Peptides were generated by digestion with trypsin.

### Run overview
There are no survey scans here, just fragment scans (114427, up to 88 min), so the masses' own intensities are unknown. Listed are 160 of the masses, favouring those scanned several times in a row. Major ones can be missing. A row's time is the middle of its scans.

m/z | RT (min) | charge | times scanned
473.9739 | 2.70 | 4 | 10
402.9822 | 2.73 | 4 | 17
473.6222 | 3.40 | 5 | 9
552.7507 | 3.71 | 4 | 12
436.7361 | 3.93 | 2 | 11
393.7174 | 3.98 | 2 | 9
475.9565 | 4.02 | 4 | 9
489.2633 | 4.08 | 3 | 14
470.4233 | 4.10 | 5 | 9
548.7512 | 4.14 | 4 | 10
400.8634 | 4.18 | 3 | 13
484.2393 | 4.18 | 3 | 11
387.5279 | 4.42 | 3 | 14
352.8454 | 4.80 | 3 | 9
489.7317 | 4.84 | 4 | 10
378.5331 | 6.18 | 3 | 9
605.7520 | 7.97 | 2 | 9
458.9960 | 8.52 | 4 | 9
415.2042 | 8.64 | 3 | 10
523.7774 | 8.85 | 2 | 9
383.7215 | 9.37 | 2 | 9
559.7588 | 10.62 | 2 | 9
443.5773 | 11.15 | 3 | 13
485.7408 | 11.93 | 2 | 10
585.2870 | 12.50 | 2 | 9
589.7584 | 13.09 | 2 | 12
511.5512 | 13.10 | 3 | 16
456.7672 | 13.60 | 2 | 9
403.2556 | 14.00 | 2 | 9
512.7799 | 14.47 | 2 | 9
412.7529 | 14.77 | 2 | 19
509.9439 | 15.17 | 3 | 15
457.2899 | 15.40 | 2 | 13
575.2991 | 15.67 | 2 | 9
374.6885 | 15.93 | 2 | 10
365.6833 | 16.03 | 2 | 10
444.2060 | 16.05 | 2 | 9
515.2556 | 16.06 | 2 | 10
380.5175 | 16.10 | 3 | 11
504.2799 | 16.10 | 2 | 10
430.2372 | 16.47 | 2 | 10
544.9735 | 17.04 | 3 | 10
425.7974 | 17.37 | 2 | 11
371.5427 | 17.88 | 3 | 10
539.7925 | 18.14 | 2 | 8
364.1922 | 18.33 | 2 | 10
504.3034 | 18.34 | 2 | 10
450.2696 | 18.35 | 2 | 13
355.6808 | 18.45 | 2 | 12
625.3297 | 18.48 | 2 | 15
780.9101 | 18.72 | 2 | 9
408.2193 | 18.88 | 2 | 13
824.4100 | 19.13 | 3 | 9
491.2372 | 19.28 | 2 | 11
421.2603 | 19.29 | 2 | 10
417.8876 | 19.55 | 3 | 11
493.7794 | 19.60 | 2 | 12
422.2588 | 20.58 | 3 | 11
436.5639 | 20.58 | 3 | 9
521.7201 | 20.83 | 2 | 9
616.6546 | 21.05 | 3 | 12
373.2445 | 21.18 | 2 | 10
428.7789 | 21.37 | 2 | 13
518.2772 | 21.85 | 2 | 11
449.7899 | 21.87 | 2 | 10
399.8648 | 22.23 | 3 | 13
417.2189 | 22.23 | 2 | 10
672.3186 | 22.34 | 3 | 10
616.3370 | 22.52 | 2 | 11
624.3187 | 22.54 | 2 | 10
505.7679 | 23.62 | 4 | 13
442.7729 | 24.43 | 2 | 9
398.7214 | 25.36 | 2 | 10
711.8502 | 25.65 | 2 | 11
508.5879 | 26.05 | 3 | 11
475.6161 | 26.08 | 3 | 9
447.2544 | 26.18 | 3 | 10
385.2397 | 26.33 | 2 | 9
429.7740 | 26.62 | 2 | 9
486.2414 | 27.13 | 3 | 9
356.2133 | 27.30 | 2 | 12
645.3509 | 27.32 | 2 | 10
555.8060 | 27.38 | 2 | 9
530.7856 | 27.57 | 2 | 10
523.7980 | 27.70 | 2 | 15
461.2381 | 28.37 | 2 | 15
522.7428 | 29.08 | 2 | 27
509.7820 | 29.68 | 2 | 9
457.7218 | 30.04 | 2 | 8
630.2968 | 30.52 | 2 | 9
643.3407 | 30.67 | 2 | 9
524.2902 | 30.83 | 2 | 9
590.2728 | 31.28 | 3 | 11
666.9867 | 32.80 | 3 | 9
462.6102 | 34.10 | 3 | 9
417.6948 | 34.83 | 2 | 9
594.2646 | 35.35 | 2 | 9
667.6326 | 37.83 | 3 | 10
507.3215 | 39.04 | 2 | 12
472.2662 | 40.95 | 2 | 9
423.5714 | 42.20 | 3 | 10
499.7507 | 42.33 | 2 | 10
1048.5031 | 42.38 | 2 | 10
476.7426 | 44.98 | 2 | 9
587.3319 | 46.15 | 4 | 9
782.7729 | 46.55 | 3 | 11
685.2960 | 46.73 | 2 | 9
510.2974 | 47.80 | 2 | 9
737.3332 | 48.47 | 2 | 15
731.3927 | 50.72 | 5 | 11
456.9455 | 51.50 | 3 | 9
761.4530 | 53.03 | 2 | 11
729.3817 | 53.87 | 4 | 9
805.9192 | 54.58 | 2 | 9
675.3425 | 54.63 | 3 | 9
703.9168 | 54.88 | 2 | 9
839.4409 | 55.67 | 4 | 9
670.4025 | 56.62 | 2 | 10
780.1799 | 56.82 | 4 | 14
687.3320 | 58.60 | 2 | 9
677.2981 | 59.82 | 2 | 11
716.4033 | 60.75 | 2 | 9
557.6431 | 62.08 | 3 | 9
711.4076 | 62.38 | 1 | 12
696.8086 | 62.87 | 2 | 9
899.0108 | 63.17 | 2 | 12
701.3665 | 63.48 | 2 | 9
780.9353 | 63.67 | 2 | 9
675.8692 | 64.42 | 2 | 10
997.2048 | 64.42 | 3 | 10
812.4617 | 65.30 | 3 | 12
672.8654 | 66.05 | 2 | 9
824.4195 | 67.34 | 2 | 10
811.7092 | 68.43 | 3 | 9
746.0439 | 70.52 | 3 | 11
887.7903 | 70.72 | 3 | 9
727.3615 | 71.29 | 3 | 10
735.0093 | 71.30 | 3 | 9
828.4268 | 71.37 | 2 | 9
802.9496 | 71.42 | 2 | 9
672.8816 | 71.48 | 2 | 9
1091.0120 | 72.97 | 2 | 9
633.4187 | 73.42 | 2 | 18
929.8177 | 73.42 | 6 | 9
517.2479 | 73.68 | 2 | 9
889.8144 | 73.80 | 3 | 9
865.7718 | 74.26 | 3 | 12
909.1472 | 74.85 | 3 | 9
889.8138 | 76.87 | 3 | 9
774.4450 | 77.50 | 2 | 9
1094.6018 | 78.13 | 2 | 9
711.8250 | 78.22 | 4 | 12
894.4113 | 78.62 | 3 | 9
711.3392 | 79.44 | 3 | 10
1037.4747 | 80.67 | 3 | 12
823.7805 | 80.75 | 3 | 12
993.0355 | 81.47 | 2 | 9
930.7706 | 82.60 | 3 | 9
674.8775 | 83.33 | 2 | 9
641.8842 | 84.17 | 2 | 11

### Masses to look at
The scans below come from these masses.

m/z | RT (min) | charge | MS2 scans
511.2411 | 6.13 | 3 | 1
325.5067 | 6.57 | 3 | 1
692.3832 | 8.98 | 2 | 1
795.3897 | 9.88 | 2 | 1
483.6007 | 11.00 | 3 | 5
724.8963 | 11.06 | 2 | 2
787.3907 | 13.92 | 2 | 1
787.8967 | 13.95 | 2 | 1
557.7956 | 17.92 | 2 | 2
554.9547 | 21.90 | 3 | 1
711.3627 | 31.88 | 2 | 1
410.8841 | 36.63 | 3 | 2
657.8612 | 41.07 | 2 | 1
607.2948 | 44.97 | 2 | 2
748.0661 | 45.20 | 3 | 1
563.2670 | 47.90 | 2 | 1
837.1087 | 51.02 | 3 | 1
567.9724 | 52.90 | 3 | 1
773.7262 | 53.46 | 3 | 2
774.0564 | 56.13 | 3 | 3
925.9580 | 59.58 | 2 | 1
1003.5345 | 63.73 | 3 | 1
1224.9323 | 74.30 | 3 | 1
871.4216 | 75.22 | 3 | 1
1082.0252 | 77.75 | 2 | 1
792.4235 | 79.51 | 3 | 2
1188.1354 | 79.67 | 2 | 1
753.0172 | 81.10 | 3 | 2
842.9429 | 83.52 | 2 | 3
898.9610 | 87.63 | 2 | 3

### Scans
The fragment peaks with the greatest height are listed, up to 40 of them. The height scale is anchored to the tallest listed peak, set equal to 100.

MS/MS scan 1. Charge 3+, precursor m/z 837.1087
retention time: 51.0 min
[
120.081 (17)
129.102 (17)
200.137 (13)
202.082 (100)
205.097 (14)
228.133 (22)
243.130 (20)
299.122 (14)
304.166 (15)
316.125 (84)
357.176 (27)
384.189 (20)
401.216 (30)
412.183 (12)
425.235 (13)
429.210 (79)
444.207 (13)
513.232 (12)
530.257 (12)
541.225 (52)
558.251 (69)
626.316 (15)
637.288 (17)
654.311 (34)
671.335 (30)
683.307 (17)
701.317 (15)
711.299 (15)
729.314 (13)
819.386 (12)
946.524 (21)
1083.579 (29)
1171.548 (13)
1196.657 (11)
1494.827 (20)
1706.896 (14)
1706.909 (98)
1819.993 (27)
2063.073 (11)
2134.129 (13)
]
Assigned peaks:
946.524: y9
1083.579: y10 +H
1196.657: y11 +I
1494.827: y14 +GIQ
1706.909: y16 +PD
1819.993: y17 +L
2063.073: y19 +NE
2134.129: y20 +A
205.097: b2 +FG
304.166: b3 +V
129.102: y1-H2O
228.133: int GVA
357.176: int NEL
120.081: Imm-F
Potential peptides:
1. FGVAANELPDGIQIHGVNSISELK picked at isotope +1, good

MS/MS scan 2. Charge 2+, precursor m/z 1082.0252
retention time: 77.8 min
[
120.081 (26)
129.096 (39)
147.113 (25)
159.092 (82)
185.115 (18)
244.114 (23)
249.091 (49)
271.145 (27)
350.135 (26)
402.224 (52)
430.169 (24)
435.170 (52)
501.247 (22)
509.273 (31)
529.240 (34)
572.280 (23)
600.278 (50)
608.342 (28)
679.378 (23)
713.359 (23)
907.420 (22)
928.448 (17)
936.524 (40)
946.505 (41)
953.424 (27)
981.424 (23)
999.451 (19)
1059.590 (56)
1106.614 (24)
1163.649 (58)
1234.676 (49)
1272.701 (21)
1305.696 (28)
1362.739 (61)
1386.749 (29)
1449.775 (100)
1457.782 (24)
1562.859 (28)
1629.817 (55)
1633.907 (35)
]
Assigned peaks:
147.113: y1 +K
946.505: y9
1059.590: y10 +I
1272.701: y12 +NV
1386.749: y13 +N
1457.782: y14 +A
1629.817: y16 +GD
249.091: b2 +M[Oxidation]T
435.170: b3 +W
159.092: Imm-W
Potential peptides:
1. M[Oxidation]TWVGDANNVINDMAIAALK, good

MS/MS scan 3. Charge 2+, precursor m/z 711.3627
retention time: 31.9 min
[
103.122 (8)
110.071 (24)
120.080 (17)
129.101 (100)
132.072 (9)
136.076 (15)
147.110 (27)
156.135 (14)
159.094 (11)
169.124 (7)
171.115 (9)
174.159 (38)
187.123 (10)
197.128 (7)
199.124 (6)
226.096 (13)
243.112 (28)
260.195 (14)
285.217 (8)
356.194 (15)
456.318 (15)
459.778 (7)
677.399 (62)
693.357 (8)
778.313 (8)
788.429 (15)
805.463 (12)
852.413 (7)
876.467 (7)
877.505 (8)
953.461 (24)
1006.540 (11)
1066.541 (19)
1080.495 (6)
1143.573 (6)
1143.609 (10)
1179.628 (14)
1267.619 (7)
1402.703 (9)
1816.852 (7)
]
Assigned peaks:
852.413: y7
953.461: y8 +T
1066.541: y9 +I
1179.628: y10 +L
243.112: b2 +NQ
356.194: b3 +L
129.101: y1-H2O
120.080: Imm-F
Potential peptides:
1. NQLITTAQEFEK, good

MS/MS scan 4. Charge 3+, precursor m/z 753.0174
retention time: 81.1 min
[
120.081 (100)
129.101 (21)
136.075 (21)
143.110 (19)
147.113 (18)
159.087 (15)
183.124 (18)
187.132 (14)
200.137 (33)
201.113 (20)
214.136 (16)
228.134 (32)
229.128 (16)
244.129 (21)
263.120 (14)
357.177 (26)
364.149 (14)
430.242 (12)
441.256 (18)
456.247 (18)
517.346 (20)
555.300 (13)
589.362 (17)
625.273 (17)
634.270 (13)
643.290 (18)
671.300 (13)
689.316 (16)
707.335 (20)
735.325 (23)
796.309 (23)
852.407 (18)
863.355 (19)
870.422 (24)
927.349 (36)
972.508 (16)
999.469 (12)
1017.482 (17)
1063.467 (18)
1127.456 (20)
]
Assigned peaks:
147.113: y1 +K
796.309: y7
927.349: y8 +M
1127.456: y10 +SL
870.422: b8
1017.482: b9 +F
129.101: y1-H2O
863.355: y8-CH4SO
1063.467: y10-CH4SO
852.407: b8-H2O
999.469: b9-H2O
120.081: Imm-F
Potential peptides:
1. QLLDIDDGFLSLMNM[Oxidation]DGDTK, good

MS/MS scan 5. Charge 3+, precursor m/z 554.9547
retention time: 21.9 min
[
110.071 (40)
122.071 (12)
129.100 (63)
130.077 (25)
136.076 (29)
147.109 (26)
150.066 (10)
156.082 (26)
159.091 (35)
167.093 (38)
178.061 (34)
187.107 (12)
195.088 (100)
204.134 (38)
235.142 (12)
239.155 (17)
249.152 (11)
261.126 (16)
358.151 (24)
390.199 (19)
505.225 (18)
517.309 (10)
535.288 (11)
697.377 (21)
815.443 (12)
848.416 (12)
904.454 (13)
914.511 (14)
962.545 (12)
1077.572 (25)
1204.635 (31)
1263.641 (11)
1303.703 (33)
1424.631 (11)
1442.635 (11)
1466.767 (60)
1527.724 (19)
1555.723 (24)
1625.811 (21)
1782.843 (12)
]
Assigned peaks:
904.454: y7
261.126: b2 +PY
110.071: Imm-H
136.076: Imm-Y
Potential peptides:
1. PYISGQINELHYTK, tentative

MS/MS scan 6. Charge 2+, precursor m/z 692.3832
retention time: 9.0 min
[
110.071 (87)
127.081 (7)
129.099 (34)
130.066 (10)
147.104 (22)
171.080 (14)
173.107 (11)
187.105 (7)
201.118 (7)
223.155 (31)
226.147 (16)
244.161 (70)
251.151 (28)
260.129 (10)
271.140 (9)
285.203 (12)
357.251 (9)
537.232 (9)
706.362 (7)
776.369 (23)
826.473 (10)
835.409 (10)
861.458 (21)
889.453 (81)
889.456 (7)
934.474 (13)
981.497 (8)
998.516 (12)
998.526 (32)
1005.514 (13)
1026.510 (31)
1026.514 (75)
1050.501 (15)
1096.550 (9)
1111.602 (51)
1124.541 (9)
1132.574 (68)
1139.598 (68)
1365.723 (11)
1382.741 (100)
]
Assigned peaks:
357.251: y3 +LPK
776.369: b7
889.453: b8 +L
1026.510: b9 +H
1139.598: b10 +L
861.458: a8
998.516: a9
1111.602: a10
110.071: Imm-H
Potential peptides:
1. RYPSSANLHLPK picked at isotope +1, fair

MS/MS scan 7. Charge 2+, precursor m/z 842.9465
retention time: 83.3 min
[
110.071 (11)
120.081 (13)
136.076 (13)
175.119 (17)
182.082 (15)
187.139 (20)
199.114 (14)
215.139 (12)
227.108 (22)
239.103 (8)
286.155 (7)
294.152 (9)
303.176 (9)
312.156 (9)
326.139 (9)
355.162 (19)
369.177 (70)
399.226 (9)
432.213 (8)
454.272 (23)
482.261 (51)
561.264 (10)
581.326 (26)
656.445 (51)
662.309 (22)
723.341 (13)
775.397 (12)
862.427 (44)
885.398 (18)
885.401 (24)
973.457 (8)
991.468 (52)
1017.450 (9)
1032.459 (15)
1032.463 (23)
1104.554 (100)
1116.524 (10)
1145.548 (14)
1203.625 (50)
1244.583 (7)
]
Assigned peaks:
175.119: y1 +R
303.176: y2 +Q
561.264: y4 +EE
662.309: y5 +T
775.397: y6 +L
862.427: y7 +S
991.468: y8 +E
1104.554: y9 +L
1203.625: y10 +V
312.156: b3 +[Gln->pyro-Glu]-QTV
369.177: b4 +G
482.261: b5 +L
581.326: b6 +V
286.155: y2-NH3
973.457: y8-H2O
215.139: int LT
Potential peptides:
1. [Gln->pyro-Glu]-QTVGLVLESLTEEQR, good

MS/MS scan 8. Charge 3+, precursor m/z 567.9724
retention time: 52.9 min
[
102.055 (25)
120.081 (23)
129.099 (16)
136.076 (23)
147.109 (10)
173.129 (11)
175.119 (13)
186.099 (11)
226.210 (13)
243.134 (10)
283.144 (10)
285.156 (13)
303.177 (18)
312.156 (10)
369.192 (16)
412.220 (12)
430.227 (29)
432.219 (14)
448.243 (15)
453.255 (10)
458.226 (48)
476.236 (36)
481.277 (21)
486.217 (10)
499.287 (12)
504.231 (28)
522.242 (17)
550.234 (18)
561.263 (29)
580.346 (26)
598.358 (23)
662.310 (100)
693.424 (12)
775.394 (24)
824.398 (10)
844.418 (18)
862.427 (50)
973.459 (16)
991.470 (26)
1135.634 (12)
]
Relative to scan 7, the neutral mass is about 17.02 Da heavier. Recurring here: scan 7's y1, y2, y4, y5, y6, y7 and y8. Shifted by that mass: that scan's b5 to 499.287, b6 to 598.358.
Assigned peaks:
175.119: y1 +R
303.177: y2 +Q
432.219: y3 +E
561.263: y4 +E
662.310: y5 +T
775.394: y6 +L
862.427: y7 +S
991.470: y8 +E
499.287: b5
598.358: b6 +V
844.418: y7-H2O
973.459: y8-H2O
312.156: b3-NH3
481.277: b5-H2O
580.346: b6-H2O
693.424: b7-H2O
243.134: int LE
102.055: Imm-E
Potential peptides:
1. QTVGLVLESLTEEQR, firm

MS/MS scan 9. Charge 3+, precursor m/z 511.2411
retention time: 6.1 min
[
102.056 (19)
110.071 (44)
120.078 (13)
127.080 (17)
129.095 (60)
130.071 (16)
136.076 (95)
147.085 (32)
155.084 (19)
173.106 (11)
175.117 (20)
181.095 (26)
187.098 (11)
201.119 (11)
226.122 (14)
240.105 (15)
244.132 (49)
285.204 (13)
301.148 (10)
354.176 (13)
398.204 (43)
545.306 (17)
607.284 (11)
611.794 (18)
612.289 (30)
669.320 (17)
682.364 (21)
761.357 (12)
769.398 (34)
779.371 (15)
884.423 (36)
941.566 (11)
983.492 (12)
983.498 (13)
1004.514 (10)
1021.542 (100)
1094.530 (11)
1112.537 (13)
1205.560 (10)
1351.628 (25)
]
Assigned peaks:
175.117: y1 +R
545.306: y4 +EQL
682.364: y5 +H
769.398: y6 +S
884.423: y7 +D
983.492: y8 +V
1112.537: y9 +E
1094.530: y9-H2O
611.794: y10-H2O 2+
612.289: y10-NH3 2+
1351.628: y11-NH3
102.056: Imm-E
110.071: Imm-H
136.076: Imm-Y
Potential peptides:
1. YQQEVDSHEQLR, firm

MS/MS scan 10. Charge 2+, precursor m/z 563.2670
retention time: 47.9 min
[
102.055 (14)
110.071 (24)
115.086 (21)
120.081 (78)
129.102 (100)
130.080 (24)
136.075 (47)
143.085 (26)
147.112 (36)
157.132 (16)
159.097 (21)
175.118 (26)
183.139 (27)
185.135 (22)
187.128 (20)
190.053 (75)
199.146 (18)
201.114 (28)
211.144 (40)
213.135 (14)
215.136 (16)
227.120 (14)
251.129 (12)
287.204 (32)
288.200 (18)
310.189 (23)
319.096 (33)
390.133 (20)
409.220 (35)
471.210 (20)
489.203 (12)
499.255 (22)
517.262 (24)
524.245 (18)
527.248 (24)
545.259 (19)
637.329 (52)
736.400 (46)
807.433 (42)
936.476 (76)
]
Assigned peaks:
175.118: y1 +R
409.220: y3 +FS
524.245: y4 +D
637.329: y5 +L
736.400: y6 +V
807.433: y7 +A
936.476: y8 +E
190.053: b1 +[Acetyl]-M[Oxidation]
319.096: b2 +E
390.133: b3 +A
489.203: b4 +V
102.055: Imm-E
120.081: Imm-F
Potential peptides:
1. [Acetyl]-M[Oxidation]EAVLDFSR, firm

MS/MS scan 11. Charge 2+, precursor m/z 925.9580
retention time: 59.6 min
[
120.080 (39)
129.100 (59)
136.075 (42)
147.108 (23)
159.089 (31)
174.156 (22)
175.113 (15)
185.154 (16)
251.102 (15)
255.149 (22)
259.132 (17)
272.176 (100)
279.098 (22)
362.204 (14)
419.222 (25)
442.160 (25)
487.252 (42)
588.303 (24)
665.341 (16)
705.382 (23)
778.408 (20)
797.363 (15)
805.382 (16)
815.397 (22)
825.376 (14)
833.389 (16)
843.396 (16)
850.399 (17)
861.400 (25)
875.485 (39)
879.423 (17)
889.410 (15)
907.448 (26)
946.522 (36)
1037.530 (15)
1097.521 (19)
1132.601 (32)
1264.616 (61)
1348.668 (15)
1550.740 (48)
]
Assigned peaks:
362.204: y3 +TNK
705.382: y6 +TEL
875.485: y8 +GL
946.522: y9 +A
1132.601: y10 +W
1348.668: y12 +SE
1550.740: y14 +SD
272.176: a2
159.089: Imm-W
Potential peptides:
1. WISDSEWAGLTELTNK picked at isotope +1, good

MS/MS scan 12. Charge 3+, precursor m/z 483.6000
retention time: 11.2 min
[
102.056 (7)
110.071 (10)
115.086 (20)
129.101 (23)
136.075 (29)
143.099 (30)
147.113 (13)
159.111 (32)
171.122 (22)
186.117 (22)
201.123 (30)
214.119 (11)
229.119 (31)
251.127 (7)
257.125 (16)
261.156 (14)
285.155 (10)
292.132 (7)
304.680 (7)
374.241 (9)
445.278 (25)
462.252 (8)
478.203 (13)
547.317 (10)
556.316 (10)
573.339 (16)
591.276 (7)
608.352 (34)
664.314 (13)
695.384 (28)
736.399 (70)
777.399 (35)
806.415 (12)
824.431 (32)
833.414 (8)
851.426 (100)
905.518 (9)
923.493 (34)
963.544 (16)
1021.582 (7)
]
Assigned peaks:
147.113: y1 +K
159.111: y3 2+ +LG
608.352: y6 +PGH
304.680: y6 2+
695.384: y7 +S
824.431: y8 +E
923.493: y9 +V
462.252: y9 2+
257.125: b3 +AAN
129.101: y1-H2O
806.415: y8-H2O
736.399: b8-H2O
115.086: a2
285.155: int ANV
102.056: Imm-E
110.071: Imm-H
Potential peptides:
1. AANVAVVESPGHLGK, firm

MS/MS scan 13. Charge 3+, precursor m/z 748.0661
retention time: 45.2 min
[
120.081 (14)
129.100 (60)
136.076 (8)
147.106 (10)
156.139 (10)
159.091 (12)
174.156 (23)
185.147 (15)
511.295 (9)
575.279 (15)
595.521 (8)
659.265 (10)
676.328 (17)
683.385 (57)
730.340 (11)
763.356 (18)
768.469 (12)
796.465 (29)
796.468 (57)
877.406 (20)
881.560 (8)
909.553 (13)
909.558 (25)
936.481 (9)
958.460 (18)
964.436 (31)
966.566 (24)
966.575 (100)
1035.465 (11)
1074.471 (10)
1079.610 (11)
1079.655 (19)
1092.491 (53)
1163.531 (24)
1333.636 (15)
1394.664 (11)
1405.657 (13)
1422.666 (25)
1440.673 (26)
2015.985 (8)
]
Assigned peaks:
575.279: y5
676.328: y6 +T
763.356: y7 +S
877.406: y8 +N
964.436: y9 +S
1035.465: y10 +A
1092.491: y11 +G
1163.531: y12 +A
1333.636: y14 +GL
683.385: b6
796.468: b7 +L
909.553: b8 +I
966.575: b9 +G
1079.655: b10 +L
768.469: a7
881.560: a8
Potential peptides:
1. RAELVNLIGLAGASNSTGDQQK, firm

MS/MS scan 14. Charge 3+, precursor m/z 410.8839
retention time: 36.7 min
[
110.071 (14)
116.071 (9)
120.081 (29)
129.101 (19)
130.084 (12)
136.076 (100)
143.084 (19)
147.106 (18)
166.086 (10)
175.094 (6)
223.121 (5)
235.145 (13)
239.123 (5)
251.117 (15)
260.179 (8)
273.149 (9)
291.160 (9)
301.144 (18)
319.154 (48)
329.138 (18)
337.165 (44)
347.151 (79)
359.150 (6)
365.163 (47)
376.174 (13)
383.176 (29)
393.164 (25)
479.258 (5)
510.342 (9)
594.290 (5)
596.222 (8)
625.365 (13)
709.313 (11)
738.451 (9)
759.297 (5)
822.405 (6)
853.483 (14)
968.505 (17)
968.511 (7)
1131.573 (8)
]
Assigned peaks:
510.342: y4
625.365: y5 +D
738.451: y6 +L
853.483: y7 +D
968.505: y8 +D
1131.573: y9 +Y
129.101: y1-H2O
235.145: a2
110.071: Imm-H
136.076: Imm-Y
Potential peptides:
1. VYDDLDHLLK, firm

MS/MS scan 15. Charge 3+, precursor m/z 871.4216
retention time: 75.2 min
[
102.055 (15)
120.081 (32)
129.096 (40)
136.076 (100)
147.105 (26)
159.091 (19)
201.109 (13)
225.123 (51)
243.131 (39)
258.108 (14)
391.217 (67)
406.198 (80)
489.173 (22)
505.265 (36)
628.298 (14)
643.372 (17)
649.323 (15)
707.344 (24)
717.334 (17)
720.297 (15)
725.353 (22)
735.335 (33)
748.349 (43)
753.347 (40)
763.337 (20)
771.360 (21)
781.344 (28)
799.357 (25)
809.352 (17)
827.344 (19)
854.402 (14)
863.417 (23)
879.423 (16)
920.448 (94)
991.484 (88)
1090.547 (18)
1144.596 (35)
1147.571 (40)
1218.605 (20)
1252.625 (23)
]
Assigned peaks:
863.417: y7
920.448: y8 +G
991.484: y9 +A
1090.547: y10 +V
1147.571: y11 +G
1218.605: y12 +A
243.131: b2 +[Acetyl]-SI
406.198: b3 +Y
505.265: b4 +V
748.349: b6 +NE
225.123: b2-H2O
102.055: a1
258.108: int EQ
120.081: Imm-F
136.076: Imm-Y
Potential peptides:
1. [Acetyl]-SIYVNEFVGVDEAGVAGSEQQPFK, good

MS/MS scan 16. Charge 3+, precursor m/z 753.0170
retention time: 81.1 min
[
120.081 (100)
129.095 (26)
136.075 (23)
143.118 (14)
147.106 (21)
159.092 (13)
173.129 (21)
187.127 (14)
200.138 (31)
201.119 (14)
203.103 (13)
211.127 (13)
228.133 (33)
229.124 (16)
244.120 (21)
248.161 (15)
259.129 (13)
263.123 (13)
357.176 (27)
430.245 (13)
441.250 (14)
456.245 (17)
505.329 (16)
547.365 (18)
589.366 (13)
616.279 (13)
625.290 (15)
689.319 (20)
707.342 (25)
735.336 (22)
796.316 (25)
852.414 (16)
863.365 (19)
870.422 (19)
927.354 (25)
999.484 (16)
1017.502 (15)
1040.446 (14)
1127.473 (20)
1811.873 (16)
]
The same precursor as scan 4 and at about the same time. Recurring here: that scan's b8, y7, y8 and y10.
Assigned peaks:
248.161: y2 +TK
796.316: y7
927.354: y8 +M
1040.446: y9 +L
1127.473: y10 +S
870.422: b8
852.414: b8-H2O
999.484: b9-H2O
120.081: Imm-F
Potential peptides:
1. QLLDIDDGFLSLMNM[Oxidation]DGDTK, good

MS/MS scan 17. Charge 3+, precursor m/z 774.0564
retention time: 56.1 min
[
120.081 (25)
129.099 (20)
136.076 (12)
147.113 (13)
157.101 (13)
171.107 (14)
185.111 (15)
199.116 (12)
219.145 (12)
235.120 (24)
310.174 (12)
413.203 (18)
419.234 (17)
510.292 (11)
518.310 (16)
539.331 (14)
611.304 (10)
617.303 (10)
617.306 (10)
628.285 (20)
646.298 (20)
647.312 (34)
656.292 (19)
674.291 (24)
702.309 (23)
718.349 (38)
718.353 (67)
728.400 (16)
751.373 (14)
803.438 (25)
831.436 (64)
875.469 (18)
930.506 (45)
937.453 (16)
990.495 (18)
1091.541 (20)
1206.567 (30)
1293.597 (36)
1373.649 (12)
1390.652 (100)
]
Assigned peaks:
147.113: y1 +K
310.174: y2 +Y
510.292: y4 +SL
728.400: y6 +AF
875.469: y7 +F
990.495: y8 +D
1091.541: y9 +T
1206.567: y10 +N[Deamidated]
1293.597: y11 +S
1390.652: y12 +P
413.203: b4
647.312: b6 +PH
718.353: b7 +A
831.436: b8 +I
930.506: b9 +V
803.438: a8
235.120: int PH
518.310: int PHAIV
617.303: int PVDPHA
120.081: Imm-F
136.076: Imm-Y
Potential peptides:
1. TPVDPHAIVPSN[Deamidated]TDFAFSLYK, firm

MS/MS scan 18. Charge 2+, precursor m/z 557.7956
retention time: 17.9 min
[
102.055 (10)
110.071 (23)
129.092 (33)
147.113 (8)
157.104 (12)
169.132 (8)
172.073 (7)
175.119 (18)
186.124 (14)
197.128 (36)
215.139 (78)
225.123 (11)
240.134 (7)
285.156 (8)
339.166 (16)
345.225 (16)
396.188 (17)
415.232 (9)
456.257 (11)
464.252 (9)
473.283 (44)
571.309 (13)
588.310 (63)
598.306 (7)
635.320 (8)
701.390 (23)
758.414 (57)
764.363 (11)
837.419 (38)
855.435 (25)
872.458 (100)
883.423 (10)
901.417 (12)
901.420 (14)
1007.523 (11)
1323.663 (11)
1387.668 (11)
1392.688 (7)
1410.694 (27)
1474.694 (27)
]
Assigned peaks:
175.119: y1 +R
345.225: y3 +GL
473.283: y4 +Q
588.310: y5 +D
701.390: y6 +L
758.414: y7 +G
872.458: y8 +N
456.257: y4-NH3
855.435: y8-NH3
225.123: b2-H2O
339.166: b3-H2O
396.188: b4-H2O
102.055: a1
215.139: a2
172.073: int NG
285.156: int ING
Potential peptides:
1. EINGLDQGLR, firm

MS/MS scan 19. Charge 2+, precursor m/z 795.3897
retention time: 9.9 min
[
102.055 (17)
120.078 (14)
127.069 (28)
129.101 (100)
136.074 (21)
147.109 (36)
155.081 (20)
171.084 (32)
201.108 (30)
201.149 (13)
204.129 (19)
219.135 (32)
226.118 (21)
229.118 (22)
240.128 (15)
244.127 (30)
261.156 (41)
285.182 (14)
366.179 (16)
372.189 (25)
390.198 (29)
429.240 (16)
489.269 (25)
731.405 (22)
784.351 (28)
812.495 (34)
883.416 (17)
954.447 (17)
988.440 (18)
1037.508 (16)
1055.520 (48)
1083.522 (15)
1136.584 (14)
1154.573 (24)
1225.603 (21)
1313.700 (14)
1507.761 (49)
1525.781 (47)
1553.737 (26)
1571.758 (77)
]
Assigned peaks:
261.156: y2 +NK
390.198: y3 +E
489.269: y4 +V
812.495: y7 +PLL
1313.700: y11
988.440: b8
244.127: y2-NH3
372.189: y3-H2O
1083.522: b9-H2O
1136.584: b10-CH4SO
102.055: a1
Potential peptides:
1. EM[Oxidation]EKDEPLLVENK, firm

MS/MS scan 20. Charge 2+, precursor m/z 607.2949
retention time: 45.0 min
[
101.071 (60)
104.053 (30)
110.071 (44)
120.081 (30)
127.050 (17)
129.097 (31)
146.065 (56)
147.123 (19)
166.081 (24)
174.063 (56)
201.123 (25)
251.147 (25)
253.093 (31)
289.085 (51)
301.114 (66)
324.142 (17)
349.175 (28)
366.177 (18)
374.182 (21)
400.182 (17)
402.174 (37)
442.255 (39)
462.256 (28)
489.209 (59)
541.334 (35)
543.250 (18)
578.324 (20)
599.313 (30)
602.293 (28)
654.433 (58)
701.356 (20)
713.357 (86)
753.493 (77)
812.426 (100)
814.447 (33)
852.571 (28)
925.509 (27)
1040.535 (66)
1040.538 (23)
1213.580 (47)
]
Assigned peaks:
349.175: y3 +SDK
462.256: y4 +L
599.313: y5 +H
713.357: y6 +N
812.426: y7 +V
925.509: y8 +L
1040.538: y9 +D
289.085: b2 +[Acetyl]-MD
402.174: b3 +L
146.065: a1
104.053: Imm-M
110.071: Imm-H
Potential peptides:
1. [Acetyl]-MDLVNHLSDK, firm

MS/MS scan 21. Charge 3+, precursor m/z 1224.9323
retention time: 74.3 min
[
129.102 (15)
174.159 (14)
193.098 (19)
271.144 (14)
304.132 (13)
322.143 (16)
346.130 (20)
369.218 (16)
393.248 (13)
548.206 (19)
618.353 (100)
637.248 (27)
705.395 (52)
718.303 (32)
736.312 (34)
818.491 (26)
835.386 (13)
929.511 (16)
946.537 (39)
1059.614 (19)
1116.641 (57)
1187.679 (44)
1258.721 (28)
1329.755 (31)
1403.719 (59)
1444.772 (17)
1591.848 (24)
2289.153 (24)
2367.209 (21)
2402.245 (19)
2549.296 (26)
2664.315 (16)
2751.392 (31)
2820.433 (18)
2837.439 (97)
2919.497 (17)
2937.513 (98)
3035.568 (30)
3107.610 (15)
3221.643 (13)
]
Assigned peaks:
393.248: y3 +FVK
618.353: y5 +PQ
705.395: y6 +S
818.491: y7 +L
946.537: y8 +Q
1059.614: y9 +I
1116.641: y10 +G
1187.679: y11 +A
1258.721: y12 +A
1329.755: y13 +A
1444.772: y14 +D
1591.848: y15 +F
2289.153: y22
2402.245: y23 +L
2549.296: y24 +F
2664.315: y25 +D
2751.392: y26 +S
2937.513: y28 +VS
3107.610: y30 +AV
322.143: b3 +GYT
637.248: b6 +EDA
736.312: b7 +V
835.386: b8 +V
129.102: y1-H2O
929.511: y8-NH3
2820.433: y27-H2O
2919.497: y28-H2O
304.132: b3-H2O
548.206: b5-H2O
718.303: b7-H2O
193.098: a2
Potential peptides:
1. GYTEDAVVSSDFLGDTHSSIFDAAAGIQLSPQFVK, firm

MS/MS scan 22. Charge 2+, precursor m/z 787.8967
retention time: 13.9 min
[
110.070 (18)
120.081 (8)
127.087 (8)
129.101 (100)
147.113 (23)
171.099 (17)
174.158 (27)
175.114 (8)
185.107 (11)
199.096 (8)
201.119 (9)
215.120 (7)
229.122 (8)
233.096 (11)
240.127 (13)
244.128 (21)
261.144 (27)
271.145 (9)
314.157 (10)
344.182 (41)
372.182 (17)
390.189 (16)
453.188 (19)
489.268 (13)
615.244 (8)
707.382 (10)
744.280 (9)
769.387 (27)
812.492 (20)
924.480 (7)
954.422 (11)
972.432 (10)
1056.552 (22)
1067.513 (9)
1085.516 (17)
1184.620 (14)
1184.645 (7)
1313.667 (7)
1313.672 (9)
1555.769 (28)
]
Assigned peaks:
147.113: y1 +K
489.268: y4 +VEN
812.492: y7 +PLL
1056.552: y9 +DE
1184.645: y10 +K
1313.672: y11 +E
972.432: b8
1085.516: b9 +L
129.101: y1-H2O
244.128: y2-NH3
372.182: y3-H2O
615.244: b5-H2O
744.280: b6-H2O
954.422: b8-H2O
1067.513: b9-H2O
233.096: a2
Potential peptides:
1. EMEKDEPLLVENK picked at isotope +1, firm

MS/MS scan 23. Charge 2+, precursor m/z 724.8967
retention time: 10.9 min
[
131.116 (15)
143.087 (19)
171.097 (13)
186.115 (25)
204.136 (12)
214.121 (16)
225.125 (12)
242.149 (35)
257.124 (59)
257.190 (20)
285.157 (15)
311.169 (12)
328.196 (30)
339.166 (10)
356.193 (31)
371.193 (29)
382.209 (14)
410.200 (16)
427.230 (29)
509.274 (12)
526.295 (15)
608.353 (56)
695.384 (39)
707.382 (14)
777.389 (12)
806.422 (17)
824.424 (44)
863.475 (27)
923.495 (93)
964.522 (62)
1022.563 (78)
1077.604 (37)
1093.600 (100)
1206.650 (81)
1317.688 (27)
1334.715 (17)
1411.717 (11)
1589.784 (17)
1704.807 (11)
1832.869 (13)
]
Same neutral mass as scan 12, in a different charge state and at about the same time. The peaks in common include scan 12's b3, y6, y7, y8 and y9.
Assigned peaks:
204.136: y2 +GK
608.353: y6
695.384: y7 +S
824.424: y8 +E
923.495: y9 +V
1022.563: y10 +V
1093.600: y11 +A
257.124: b3 +AAN
356.193: b4 +V
427.230: b5 +A
526.295: b6 +V
806.422: y8-H2O
339.166: b4-NH3
410.200: b5-NH3
509.274: b6-NH3
328.196: a4
214.121: int NV
285.157: int ANV
Potential peptides:
1. AANVAVVESPGHLGK, firm

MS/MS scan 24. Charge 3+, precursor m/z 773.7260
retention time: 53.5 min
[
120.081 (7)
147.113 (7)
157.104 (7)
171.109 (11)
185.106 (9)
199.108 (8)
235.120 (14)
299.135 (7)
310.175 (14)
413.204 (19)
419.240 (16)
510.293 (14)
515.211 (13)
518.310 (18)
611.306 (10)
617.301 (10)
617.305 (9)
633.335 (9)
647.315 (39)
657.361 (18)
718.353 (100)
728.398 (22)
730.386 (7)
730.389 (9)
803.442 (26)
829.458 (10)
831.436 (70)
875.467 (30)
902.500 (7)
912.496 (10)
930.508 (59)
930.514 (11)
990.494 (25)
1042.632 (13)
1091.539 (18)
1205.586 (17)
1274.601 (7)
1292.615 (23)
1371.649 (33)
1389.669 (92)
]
Compared with scan 17, this peptide measures about 0.99 Da lighter. Shared peaks include scan 17's b9, y1, y2, y4, y6, y7, y8 and y9. Moved by the same mass: that scan's y10 to 1205.586, y11 to 1292.615, y12 to 1389.669.
Assigned peaks:
147.113: y1 +K
310.175: y2 +Y
510.293: y4 +SL
657.361: y5 +F
728.398: y6 +A
875.467: y7 +F
990.494: y8 +D
1091.539: y9 +T
1205.586: y10 +N
1292.615: y11 +S
1389.669: y12 +P
199.108: b2 +TP
413.204: b4 +VD
647.315: b6 +PH
718.353: b7 +A
831.436: b8 +I
930.508: b9 +V
1274.601: y11-H2O
1371.649: y12-H2O
912.496: b9-H2O
803.442: a8
235.120: int PH
299.135: int PSN
419.240: int PHAI
515.211: int PSNTD
518.310: int PHAIV
617.305: int PVDPHA
120.081: Imm-F
Potential peptides:
1. TPVDPHAIVPSNTDFAFSLYK, firm

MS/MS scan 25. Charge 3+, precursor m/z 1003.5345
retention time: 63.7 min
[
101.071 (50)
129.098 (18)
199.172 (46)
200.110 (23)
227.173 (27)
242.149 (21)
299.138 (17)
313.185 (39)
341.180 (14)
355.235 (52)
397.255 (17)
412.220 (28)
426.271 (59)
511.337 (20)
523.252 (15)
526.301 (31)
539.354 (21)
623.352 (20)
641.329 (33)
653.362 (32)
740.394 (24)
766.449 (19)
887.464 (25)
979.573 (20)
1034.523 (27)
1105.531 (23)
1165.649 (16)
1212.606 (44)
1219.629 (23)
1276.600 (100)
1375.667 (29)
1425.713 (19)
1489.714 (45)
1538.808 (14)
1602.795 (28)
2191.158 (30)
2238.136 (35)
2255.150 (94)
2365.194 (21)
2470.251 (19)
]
Assigned peaks:
397.255: y3 +HLK
526.301: y4 +E
641.329: y5 +D
740.394: y6 +V
887.464: y7 +F
1105.531: y9 +AM[Oxidation]
1276.600: y11 +GN
1375.667: y12 +V
1489.714: y13 +N
1602.795: y14 +L
2255.150: y20
2470.251: y22 +SQ
227.173: b2 +LL
355.235: b3 +Q
426.271: b4 +A
539.354: b5 +L
1165.649: b11
1212.606: y11-CH4SO
1425.713: y13-CH4SO
2191.158: y20-CH4SO
2238.136: y20-NH3
2365.194: y21-H2O
242.149: int LQ
313.185: int LQA
412.220: int PSNL
653.362: int PSNLLQ
101.071: Imm-Q
Potential peptides:
1. LLQALSQPSNLLQLNVGNAM[Oxidation]FVDEHLK, firm

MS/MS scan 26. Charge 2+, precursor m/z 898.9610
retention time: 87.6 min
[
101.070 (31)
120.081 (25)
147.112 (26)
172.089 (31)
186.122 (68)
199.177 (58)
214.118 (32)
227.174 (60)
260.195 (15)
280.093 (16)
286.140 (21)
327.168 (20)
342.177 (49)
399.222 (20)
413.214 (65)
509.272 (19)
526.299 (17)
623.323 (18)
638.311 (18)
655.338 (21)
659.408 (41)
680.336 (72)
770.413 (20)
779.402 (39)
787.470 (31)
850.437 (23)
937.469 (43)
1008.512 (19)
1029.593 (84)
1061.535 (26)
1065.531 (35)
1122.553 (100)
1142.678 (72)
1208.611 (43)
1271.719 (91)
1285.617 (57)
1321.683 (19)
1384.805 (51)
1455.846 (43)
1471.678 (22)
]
Assigned peaks:
147.112: y1 +K
509.272: y5
623.323: y7 +GG
680.336: y8 +G
779.402: y9 +V
850.437: y10 +A
937.469: y11 +S
1008.512: y12 +A
1065.531: y13 +G
1122.553: y14 +G
1285.617: y15 +Y
1471.678: y17 +DA
227.174: b2 +II
186.122: y2-H2O
199.177: a2
286.140: int VDA
399.222: int IVDA
120.081: Imm-F
Potential peptides:
1. IIVDAYGGASAVGGGAFSGK, firm
Looks chimeric with: NVQALEIELQSQLALK [z=2] - b2 214.118, y2 260.195, b3 342.177, b4 413.214, b5 526.299, b6 655.338, y6 659.408, y7 787.470, y9 1029.593, y10 1142.678, y11 1271.719, y12 1384.805, y13 1455.846

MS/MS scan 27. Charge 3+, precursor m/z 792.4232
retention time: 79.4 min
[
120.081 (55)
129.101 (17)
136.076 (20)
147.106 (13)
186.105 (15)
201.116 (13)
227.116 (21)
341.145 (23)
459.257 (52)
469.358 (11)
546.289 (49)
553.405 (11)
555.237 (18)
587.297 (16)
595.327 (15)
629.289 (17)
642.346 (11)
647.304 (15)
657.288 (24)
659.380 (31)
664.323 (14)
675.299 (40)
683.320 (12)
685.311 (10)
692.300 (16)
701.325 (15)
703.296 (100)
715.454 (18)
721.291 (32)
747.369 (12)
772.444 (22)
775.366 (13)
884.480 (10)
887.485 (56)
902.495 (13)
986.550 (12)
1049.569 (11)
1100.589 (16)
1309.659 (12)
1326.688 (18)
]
Assigned peaks: -
Potential peptides: none found

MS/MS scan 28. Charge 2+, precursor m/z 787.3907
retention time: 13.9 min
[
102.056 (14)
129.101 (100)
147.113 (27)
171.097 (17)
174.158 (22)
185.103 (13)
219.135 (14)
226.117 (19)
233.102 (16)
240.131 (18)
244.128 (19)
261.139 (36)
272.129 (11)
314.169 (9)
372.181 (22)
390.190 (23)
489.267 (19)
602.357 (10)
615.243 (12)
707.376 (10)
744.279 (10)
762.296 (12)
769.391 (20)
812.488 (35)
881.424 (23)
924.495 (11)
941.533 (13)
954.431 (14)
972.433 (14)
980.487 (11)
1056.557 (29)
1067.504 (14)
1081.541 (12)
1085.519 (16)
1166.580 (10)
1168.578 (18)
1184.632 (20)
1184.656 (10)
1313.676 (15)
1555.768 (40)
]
Compared with scan 19, the neutral mass is about 16.00 Da lighter. Recurring here: that scan's y4 and y7. Moved by the same mass: that scan's b8 to 972.433.
Assigned peaks:
147.113: y1 +K
489.267: y4 +VEN
602.357: y5 +L
812.488: y7 +PL
941.533: y8 +E
1056.557: y9 +D
1184.656: y10 +K
762.296: b6
972.433: b8 +PL
1085.519: b9 +L
129.101: y1-H2O
244.128: y2-NH3
924.495: y8-NH3
615.243: b5-H2O
744.279: b6-H2O
954.431: b8-H2O
1067.504: b9-H2O
1166.580: b10-H2O
102.056: a1
Potential peptides:
1. EMEKDEPLLVENK, firm

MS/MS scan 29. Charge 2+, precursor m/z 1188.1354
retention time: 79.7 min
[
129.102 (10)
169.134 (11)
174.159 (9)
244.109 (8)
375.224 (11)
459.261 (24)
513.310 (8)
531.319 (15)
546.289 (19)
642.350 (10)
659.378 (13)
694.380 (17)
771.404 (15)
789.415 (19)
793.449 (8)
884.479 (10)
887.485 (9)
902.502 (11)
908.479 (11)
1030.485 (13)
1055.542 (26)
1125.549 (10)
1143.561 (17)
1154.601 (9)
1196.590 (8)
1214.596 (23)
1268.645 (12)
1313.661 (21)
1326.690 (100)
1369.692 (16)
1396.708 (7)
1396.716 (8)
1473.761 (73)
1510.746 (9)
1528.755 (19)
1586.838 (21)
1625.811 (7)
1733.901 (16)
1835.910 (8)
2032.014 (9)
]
Assigned peaks: -
Potential peptides: unknown

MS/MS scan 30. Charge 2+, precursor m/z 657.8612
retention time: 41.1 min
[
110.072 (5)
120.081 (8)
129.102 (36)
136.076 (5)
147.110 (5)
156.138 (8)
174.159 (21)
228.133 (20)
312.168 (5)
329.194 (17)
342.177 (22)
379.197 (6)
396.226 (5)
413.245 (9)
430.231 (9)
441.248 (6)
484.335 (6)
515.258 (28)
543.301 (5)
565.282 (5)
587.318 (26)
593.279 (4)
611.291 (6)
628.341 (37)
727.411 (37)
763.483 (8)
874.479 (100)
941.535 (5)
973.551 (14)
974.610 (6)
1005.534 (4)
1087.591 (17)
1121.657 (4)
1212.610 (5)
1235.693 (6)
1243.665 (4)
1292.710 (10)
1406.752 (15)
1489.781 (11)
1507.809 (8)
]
Assigned peaks:
329.194: y3 +PGR
515.258: y5 +GE
628.341: y6 +I
727.411: y7 +V
874.479: y8 +F
973.551: y9 +V
1087.591: y10 +N
228.133: b2 +LN
342.177: b3 +N
441.248: b4 +V
312.168: y3-NH3
120.081: Imm-F
Potential peptides:
1. LNNVFVIGEPGR, firm

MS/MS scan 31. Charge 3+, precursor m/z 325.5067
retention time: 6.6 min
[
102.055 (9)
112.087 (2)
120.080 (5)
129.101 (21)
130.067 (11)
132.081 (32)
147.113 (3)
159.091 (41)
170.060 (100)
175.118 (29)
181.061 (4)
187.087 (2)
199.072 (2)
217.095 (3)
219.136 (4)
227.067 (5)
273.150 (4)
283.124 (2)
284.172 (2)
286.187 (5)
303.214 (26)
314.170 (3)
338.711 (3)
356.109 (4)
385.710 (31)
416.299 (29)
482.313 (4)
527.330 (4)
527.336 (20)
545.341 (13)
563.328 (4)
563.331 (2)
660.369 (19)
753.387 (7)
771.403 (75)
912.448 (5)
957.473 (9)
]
Assigned peaks:
175.118: y1 +R
303.214: y2 +K
416.299: y3 +L
545.341: y4 +E
660.369: y5 +D
286.187: y2-NH3
527.330: y4-H2O
771.403: y6-NH3
385.710: y6-H2O 2+
102.055: Imm-E
112.087: Imm-R-NH3
159.091: Imm-W
Potential peptides:
1. WQDELKR, firm

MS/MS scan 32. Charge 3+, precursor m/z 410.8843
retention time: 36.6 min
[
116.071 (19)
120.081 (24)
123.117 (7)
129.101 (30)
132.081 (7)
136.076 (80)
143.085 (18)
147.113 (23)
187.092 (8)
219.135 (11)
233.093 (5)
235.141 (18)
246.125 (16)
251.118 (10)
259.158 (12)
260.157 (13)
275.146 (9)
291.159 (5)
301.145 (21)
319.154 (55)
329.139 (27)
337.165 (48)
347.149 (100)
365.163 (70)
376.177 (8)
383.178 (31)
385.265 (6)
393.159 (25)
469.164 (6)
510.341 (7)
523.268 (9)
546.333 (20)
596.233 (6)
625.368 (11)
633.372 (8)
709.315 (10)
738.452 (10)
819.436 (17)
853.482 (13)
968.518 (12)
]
Same precursor as scan 14 and at about the same time. The peaks in common include that scan's y4, y5, y6 and y7.
Assigned peaks:
147.113: y1 +K
510.341: y4 +HLL
625.368: y5 +D
738.452: y6 +L
853.482: y7 +D
129.101: y1-H2O
136.076: Imm-Y
Potential peptides:
1. VYDDLDHLLK, firm

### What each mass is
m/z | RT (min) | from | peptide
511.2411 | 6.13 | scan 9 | YQQEVDSHEQLR
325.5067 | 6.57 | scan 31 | WQDELKR
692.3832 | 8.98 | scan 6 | RYPSSANLHLPK picked at isotope +1 (uncertain)
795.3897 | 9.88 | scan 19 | EM[Oxidation]EKDEPLLVENK
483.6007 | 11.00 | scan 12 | AANVAVVESPGHLGK
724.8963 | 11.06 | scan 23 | AANVAVVESPGHLGK
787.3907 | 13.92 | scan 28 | EMEKDEPLLVENK
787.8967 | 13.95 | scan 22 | EMEKDEPLLVENK picked at isotope +1
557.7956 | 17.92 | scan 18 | EINGLDQGLR
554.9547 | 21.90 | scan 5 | PYISGQINELHYTK (uncertain)
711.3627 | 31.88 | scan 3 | NQLITTAQEFEK
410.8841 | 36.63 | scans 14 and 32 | VYDDLDHLLK
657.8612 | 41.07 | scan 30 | LNNVFVIGEPGR
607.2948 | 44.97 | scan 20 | [Acetyl]-MDLVNHLSDK
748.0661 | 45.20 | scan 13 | RAELVNLIGLAGASNSTGDQQK
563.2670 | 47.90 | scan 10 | [Acetyl]-M[Oxidation]EAVLDFSR
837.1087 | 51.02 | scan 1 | FGVAANELPDGIQIHGVNSISELK picked at isotope +1
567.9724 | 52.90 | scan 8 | QTVGLVLESLTEEQR
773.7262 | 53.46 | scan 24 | TPVDPHAIVPSNTDFAFSLYK
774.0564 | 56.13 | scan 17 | TPVDPHAIVPSN[Deamidated]TDFAFSLYK
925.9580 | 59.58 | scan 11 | WISDSEWAGLTELTNK picked at isotope +1
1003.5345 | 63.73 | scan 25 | LLQALSQPSNLLQLNVGNAM[Oxidation]FVDEHLK
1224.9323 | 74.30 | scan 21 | GYTEDAVVSSDFLGDTHSSIFDAAAGIQLSPQFVK
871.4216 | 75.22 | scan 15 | [Acetyl]-SIYVNEFVGVDEAGVAGSEQQPFK
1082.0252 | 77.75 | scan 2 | M[Oxidation]TWVGDANNVINDMAIAALK
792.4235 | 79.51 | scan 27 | unlabelled
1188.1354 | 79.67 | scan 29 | unlabelled
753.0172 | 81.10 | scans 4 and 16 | QLLDIDDGFLSLMNM[Oxidation]DGDTK
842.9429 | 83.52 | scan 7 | [Gln->pyro-Glu]-QTVGLVLESLTEEQR
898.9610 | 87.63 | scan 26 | IIVDAYGGASAVGGGAFSGK